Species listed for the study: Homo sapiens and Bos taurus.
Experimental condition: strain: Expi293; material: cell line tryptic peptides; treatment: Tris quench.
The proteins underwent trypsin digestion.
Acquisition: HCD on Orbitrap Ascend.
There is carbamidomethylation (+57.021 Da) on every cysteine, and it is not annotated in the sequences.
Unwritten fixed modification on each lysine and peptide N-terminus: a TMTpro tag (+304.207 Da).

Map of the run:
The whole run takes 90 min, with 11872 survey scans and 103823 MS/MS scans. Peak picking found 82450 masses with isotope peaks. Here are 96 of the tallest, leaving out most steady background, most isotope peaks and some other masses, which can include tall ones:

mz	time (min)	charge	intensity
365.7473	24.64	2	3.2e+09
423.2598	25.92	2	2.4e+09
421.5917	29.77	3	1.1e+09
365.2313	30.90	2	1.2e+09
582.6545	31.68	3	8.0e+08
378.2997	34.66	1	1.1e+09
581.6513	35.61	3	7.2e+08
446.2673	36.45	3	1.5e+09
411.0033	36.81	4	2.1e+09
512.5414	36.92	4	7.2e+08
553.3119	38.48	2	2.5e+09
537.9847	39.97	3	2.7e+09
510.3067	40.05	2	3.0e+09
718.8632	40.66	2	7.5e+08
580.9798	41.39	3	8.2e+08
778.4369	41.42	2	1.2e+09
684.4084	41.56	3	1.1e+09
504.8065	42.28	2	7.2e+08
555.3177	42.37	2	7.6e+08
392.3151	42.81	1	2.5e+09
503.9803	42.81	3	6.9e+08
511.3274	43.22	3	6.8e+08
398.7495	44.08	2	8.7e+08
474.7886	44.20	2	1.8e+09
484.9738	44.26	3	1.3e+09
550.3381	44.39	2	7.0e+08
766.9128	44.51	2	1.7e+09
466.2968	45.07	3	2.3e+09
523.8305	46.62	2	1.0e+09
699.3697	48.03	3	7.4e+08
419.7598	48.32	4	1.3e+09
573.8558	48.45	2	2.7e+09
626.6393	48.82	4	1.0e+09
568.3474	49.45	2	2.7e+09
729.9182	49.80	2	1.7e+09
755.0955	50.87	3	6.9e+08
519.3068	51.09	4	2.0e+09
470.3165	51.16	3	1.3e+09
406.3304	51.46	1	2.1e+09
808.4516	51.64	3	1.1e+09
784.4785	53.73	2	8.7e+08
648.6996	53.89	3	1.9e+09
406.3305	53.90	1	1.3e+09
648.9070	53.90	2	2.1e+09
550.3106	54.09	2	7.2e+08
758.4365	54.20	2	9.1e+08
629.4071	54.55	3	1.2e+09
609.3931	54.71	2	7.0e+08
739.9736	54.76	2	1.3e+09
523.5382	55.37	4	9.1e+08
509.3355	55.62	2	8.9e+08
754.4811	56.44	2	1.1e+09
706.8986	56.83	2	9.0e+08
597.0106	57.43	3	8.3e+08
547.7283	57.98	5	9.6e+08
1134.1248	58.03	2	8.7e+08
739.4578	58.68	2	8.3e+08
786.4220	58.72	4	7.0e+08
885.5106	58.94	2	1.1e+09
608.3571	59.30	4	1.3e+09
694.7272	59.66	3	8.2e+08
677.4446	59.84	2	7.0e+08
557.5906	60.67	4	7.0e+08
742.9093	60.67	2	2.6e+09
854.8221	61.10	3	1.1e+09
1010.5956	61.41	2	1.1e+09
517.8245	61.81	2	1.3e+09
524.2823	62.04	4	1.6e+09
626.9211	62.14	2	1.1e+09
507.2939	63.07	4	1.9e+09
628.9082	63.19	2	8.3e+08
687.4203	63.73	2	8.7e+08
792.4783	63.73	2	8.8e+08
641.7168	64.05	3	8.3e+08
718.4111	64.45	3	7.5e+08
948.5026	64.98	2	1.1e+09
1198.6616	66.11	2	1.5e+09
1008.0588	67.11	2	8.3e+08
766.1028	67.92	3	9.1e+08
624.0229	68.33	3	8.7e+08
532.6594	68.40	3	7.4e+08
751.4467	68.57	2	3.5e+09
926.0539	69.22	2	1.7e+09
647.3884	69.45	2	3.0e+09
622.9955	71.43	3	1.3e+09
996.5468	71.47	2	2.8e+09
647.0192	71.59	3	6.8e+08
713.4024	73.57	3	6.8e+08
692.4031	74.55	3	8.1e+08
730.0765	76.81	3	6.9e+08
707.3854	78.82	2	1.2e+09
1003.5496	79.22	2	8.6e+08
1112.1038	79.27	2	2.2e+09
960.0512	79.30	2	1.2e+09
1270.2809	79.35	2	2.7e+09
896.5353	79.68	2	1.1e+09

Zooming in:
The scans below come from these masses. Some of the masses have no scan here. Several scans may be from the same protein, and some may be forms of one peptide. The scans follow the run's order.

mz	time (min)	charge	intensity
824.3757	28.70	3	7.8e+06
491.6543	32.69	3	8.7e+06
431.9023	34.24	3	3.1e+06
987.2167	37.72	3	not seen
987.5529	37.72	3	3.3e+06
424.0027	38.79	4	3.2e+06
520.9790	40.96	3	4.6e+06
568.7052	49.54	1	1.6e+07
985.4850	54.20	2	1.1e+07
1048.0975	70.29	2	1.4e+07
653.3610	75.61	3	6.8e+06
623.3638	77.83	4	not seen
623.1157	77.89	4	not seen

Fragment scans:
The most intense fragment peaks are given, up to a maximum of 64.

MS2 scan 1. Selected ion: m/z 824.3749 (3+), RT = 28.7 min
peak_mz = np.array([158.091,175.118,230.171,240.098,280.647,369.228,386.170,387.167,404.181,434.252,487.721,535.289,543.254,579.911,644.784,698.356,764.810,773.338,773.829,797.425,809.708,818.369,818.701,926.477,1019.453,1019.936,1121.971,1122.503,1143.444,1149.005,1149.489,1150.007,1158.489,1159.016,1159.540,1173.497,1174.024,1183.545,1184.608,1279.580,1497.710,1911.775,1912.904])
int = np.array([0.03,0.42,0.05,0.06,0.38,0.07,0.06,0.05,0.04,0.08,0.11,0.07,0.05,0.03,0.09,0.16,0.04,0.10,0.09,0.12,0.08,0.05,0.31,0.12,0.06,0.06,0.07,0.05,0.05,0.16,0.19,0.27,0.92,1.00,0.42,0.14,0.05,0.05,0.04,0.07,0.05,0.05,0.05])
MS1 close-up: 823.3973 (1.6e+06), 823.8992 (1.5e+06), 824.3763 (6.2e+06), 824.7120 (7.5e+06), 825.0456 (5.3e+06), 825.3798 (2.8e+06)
Call: ETYVEQEQGENANDRNDR
Estimated probability: 90%
Next best: -
Source protein: Exosome complex exonuclease RRP44 (DIS3, Q9Y2L1)
Peak assignments:
175.118,y1
404.181,y3
280.647,y4++
487.721,y8++
644.784,y11++
773.338,y13++
1019.453,y17++
434.252,b1
698.356,b3
797.425,b4
926.477,b5
1497.710,b10
1149.005,b17++
158.091,y1-NH3
386.170,y3-H2O
387.167,y3-NH3
543.254,y4-NH3
764.810,y13-NH3++
818.369,p-H2O+++
818.701,p-NH3+++

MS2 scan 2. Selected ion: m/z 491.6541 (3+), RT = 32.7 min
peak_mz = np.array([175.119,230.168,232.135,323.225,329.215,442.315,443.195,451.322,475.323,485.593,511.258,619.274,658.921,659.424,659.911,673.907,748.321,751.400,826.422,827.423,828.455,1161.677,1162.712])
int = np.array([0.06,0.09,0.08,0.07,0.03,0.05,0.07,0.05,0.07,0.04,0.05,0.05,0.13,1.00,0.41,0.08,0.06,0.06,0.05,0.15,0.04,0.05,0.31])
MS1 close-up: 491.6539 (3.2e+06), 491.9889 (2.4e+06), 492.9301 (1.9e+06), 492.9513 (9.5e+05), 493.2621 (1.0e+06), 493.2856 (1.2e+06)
Call: none found

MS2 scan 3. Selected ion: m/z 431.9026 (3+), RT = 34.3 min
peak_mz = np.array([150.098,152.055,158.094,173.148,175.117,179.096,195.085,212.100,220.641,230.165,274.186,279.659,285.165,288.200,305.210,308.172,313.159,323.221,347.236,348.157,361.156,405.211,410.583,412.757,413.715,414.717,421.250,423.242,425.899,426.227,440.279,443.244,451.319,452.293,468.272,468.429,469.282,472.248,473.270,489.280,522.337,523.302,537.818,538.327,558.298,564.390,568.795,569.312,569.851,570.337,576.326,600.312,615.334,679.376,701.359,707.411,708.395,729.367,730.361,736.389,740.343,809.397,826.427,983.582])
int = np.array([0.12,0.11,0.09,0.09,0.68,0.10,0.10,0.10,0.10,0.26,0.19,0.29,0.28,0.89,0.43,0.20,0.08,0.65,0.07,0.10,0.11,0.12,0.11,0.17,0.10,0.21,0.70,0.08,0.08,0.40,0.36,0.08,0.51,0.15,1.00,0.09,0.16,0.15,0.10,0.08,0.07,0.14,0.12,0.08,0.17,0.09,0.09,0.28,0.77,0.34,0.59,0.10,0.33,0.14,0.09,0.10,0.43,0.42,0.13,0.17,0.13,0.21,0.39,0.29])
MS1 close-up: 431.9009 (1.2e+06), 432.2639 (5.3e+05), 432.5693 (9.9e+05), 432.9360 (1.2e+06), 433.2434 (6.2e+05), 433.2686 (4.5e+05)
Call: YPNGHFVR
Estimated probability: 99%
Next best: -
Source protein: Exosome complex exonuclease RRP44 (DIS3, Q9Y2L1) (or a close relative)
Peak assignments:
175.117,y1
274.186,y2
421.250,y3
279.659,y4++
615.334,y5
308.172,y5++
729.367,y6
826.427,y7
413.715,y7++
468.272,b1
679.376,b3
736.389,b4
158.094,y1-NH3
809.397,y7-NH3
405.211,y7-NH3++
440.279,a1
708.395,a4
425.899,p-H2O+++
426.227,p-NH3+++
305.210,cleaved tag

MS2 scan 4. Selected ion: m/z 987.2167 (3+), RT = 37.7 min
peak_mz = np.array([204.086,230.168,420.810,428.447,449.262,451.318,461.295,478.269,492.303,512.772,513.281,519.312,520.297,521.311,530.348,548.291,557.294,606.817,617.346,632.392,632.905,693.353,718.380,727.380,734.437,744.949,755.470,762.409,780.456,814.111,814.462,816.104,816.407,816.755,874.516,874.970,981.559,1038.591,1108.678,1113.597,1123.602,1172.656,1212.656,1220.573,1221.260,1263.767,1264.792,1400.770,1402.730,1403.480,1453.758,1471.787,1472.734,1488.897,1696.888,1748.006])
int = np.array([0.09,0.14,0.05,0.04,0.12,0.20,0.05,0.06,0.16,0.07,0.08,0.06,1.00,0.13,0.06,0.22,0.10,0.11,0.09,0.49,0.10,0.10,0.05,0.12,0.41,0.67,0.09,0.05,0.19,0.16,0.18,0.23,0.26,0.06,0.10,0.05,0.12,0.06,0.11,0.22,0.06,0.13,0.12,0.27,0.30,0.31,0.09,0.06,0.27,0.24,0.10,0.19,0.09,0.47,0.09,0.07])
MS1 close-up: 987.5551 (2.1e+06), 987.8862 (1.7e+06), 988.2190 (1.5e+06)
Call: SGAPPPSGSAVSTAPQPKPADK
Estimated probability: 90%
Next best: -
Source protein: SRSF protein kinase 1 (SRPK1, Q96SB4)
Peak assignments:
451.318,y1
734.437,y4
1263.767,y6
632.392,y6++
1488.897,y8
744.949,y8++
780.456,y9++
1748.006,y11
874.516,y11++
449.262,b2
520.297,b3
617.346,b4
1113.597,b10
1212.656,b11
1471.787,b14
1696.888,b16
1453.758,b14-H2O
492.303,a3
981.559,p-NH3+++
755.470,internal-PQPK

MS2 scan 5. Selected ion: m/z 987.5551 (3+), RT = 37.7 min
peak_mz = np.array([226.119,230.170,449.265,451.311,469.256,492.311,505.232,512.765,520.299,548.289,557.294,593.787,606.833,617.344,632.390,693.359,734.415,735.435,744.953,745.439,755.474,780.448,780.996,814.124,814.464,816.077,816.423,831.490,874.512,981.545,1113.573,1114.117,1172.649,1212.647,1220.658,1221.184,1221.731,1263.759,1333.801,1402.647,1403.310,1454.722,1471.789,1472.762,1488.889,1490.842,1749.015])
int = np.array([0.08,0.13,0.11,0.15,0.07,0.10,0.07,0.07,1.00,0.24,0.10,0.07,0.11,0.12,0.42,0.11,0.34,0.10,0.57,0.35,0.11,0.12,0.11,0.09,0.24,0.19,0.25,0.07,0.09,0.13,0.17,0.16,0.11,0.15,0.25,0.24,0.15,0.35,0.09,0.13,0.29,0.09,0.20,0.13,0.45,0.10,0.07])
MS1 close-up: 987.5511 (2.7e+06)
Call: SGAPPPSGSAVSTAPQPKPADK picked at isotope +1
Estimated probability: 90%
Next best: -
Source protein: SRSF protein kinase 1 (SRPK1, Q96SB4)
Peak assignments:
451.311,y1
1263.759,y6
632.390,y6++
1488.889,y8
744.953,y8++
874.512,y11++
1220.658,y19++
814.124,y19+++
449.265,b2
520.299,b3
617.344,b4
1113.573,b10
1212.647,b11
1471.789,b14
492.311,a3
981.545,p-NH3+++
226.119,internal-GAP
814.464,y19+++ M+1

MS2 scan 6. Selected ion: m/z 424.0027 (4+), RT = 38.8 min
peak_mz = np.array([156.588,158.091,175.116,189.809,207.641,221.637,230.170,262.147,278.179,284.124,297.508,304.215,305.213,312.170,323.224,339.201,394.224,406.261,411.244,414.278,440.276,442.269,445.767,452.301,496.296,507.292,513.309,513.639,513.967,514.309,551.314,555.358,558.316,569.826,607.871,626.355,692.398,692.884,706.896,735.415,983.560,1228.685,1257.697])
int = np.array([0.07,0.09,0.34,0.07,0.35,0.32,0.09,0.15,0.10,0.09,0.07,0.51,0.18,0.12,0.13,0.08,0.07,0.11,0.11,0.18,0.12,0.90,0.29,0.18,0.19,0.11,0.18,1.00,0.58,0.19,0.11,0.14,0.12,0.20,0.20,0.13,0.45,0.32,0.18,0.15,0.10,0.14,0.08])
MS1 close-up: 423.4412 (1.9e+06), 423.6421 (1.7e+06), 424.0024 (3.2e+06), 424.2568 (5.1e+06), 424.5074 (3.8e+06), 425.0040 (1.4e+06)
Call: HLFTPADKR
Estimated probability: 99%
Next best: -
Source protein: Exosome complex exonuclease RRP44 (DIS3, Q9Y2L1)
Peak assignments:
175.116,y1
304.215,y2++
445.767,y5++
496.296,y6++
569.826,y7++
626.355,y8++
442.269,b1
221.637,b1++
555.358,b2
278.179,b2++
158.091,y1-NH3
414.278,a1
305.213,cleaved tag

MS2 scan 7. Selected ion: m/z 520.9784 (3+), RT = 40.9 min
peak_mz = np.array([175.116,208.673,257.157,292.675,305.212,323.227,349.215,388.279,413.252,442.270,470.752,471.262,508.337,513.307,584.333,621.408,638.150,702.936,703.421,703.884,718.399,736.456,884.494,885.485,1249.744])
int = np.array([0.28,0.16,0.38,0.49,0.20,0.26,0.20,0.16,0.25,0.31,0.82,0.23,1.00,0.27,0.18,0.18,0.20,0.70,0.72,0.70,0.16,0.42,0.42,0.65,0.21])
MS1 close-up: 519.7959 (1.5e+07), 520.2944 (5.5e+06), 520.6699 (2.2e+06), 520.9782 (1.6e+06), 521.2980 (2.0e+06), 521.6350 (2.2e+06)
Call: HAALQDIGK
Estimated probability: 99%
Next best: -
Source protein: RNA-binding protein NOB1 (NOB1, Q9ULX3)
Peak assignments:
508.337,y2
736.456,y4
442.270,b1
513.307,b2
257.157,b2++
292.675,b3++
349.215,b4++
305.212,cleaved tag

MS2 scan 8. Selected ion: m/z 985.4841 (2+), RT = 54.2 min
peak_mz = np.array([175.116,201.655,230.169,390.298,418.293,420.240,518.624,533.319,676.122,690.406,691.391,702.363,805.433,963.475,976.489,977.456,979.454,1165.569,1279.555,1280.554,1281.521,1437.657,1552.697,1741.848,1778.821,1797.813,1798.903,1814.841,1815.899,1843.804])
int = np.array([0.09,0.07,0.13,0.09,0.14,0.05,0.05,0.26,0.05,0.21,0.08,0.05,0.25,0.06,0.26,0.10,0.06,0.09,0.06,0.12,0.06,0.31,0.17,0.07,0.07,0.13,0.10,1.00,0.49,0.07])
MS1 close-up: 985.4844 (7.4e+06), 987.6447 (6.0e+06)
Call: IDSANMNDDITTSLR
Estimated probability: 99%
Next best: -
Source protein: Exosome complex exonuclease RRP44 (DIS3, Q9Y2L1)
Peak assignments:
175.116,y1
690.406,y6
1437.657,y13
1552.697,y14
418.293,b1
533.319,b2
691.391,b4
805.433,b5
1165.569,b8
1280.554,b9
1778.821,b14-NH3
390.298,a1
976.489,p-H2O++

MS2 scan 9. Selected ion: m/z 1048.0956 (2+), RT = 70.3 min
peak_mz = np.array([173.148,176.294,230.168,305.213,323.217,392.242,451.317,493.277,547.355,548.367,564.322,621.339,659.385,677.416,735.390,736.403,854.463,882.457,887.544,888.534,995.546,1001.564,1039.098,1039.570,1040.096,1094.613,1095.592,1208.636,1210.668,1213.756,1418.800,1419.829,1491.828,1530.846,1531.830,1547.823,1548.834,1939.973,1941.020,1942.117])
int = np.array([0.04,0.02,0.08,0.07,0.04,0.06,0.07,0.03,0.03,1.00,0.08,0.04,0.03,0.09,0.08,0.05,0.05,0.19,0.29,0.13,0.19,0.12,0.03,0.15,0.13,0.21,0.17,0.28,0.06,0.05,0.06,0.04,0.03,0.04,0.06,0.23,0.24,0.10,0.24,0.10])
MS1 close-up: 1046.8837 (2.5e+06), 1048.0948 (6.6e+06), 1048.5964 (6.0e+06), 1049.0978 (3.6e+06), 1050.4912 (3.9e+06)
Call: STAGNFLVNPLEPK
Estimated probability: 99%
Next best: -
Source protein: SRSF protein kinase 1 (SRPK1, Q96SB4)
Peak assignments:
451.317,y1
548.367,y2
677.416,y3
887.544,y5
1213.756,y8
392.242,b1
564.322,b3
621.339,b4
735.390,b5
882.457,b6
995.546,b7
1094.613,b8
1208.636,b9
1418.800,b11
1547.823,b12
854.463,a6
1039.098,p-H2O++
1039.570,p-NH3++
305.213,cleaved tag
1548.834,b12 M+1

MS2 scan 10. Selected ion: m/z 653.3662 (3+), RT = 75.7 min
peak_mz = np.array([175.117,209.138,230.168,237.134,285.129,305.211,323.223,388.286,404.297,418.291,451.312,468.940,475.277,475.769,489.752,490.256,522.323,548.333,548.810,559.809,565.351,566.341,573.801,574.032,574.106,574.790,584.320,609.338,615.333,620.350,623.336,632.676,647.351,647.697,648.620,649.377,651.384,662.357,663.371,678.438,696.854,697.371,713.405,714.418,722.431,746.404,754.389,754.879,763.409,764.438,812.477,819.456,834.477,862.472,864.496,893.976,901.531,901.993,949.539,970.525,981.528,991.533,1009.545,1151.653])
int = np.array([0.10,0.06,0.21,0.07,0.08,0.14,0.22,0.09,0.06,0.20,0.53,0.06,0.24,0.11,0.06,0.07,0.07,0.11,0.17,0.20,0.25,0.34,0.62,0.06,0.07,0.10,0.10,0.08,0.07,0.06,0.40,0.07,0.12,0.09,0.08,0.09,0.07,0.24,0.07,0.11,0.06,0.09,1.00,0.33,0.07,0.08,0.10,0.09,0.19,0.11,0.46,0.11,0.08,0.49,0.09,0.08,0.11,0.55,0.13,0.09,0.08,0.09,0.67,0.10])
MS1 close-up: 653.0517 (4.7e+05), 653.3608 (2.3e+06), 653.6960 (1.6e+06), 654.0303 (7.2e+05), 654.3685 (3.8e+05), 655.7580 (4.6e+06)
Call: IEDTVFHVFDK
Estimated probability: 99%
Next best: -
Source protein: Exosome complex exonuclease RRP44 (DIS3, Q9Y2L1)
Peak assignments:
451.312,y1
566.341,y2
713.405,y3
812.477,y4
949.539,y5
475.277,y5++
548.810,y6++
418.291,b1
662.357,b3
763.409,b4
862.472,b5
1009.545,b6
573.801,b7++
623.336,b8++
754.389,b10++
548.333,y2-H2O
697.371,y9-H2O++
991.533,b6-H2O
834.477,a5
647.351,p-H2O+++
647.697,p-NH3+++
209.138,internal-HV-CO
237.134,internal-HV
285.129,internal-FH
305.211,cleaved tag

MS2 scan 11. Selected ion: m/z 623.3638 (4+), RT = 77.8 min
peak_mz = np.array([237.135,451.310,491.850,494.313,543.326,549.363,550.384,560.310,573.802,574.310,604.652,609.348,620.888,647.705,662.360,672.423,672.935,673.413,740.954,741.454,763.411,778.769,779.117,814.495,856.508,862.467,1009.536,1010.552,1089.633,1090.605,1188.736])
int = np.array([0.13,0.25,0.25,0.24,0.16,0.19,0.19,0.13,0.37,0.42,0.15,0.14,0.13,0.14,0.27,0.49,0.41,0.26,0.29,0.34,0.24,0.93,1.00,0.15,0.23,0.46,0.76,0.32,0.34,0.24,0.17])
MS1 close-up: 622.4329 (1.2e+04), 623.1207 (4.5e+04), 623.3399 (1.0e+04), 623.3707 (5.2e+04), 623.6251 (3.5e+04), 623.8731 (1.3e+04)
Call: IEDTVFHVFDKVK picked at isotope +1
Estimated probability: 99%
Next best: -
Source protein: Exosome complex exonuclease RRP44 (DIS3, Q9Y2L1)
Peak assignments:
451.310,y1
550.384,y2
491.850,y3++
549.363,y4++
672.423,y6++
740.954,y7++
494.313,y7+++
814.495,y8++
543.326,y8+++
662.360,b3
763.411,b4
862.467,b5
1009.536,b6
573.802,b7++
237.135,internal-HV
741.454,y7++ M+1

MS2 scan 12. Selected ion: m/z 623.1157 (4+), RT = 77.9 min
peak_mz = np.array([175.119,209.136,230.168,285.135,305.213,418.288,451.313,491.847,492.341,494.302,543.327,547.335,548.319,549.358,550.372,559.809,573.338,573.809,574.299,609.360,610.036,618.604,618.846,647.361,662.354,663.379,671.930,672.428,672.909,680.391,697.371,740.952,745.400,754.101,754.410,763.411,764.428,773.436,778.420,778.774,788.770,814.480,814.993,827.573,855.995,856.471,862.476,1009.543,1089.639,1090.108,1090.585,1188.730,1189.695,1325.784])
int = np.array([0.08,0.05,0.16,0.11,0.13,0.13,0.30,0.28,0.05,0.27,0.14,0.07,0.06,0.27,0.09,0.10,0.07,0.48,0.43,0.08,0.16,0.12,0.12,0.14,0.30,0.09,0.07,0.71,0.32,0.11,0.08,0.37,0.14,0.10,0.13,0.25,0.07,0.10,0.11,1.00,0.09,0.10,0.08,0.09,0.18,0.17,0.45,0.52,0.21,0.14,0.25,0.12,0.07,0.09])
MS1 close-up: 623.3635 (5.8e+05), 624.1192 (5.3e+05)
Compared with scan 10, the neutral mass is about 531.36 Da heavier. The peaks in common include that scan's b1, b3, b4, b5, b6, b7++ and y1. Moved by the same mass, divided by the ion's charge: scan 10's y5++ to 740.952 (y7++ here), y6++ to 814.480 (y8++ here).
Call: IEDTVFHVFDKVK
Estimated probability: 99%
Next best: -
Source protein: Exosome complex exonuclease RRP44 (DIS3, Q9Y2L1)
Peak assignments:
451.313,y1
491.847,y3++
549.358,y4++
672.428,y6++
740.952,y7++
494.302,y7+++
814.480,y8++
543.327,y8+++
610.036,y10+++
418.288,b1
547.335,b2
662.354,b3
763.411,b4
862.476,b5
1009.543,b6
573.809,b7++
647.361,b11+++
680.391,b12+++
745.400,b4-H2O
618.604,p-H2O++++
618.846,p-NH3++++
285.135,internal-FH
305.213,cleaved tag

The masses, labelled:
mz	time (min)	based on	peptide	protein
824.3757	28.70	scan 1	ETYVEQEQGENANDRNDR	DIS3
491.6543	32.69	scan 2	unlabelled	-
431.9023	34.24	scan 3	YPNGHFVR	DIS3 (or a close relative)
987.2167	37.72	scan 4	SGAPPPSGSAVSTAPQPKPADK	SRPK1
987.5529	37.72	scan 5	SGAPPPSGSAVSTAPQPKPADK picked at isotope +1	SRPK1
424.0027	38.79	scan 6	HLFTPADKR	DIS3
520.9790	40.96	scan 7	HAALQDIGK	NOB1
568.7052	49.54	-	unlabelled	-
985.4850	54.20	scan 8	IDSANMNDDITTSLR	DIS3
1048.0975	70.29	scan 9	STAGNFLVNPLEPK	SRPK1
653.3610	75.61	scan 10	IEDTVFHVFDK	DIS3
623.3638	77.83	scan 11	IEDTVFHVFDKVK picked at isotope +1	DIS3
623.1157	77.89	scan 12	IEDTVFHVFDKVK	DIS3

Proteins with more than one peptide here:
- Scans 1, 3, 6, 8, 10, 11 and 12: 6 peptides of Exosome complex exonuclease RRP44 (DIS3, Q9Y2L1). These scans cover residues 130-147, 371-379, 411-418, 597-611 and 896-908 of its 958 residues. 1 of the peptides could also come from a close relative.
- Scans 4, 5 and 9: 2 peptides of SRSF protein kinase 1 (SRPK1, Q96SB4). These scans cover residues 241-262 and 473-486 of its 655 residues.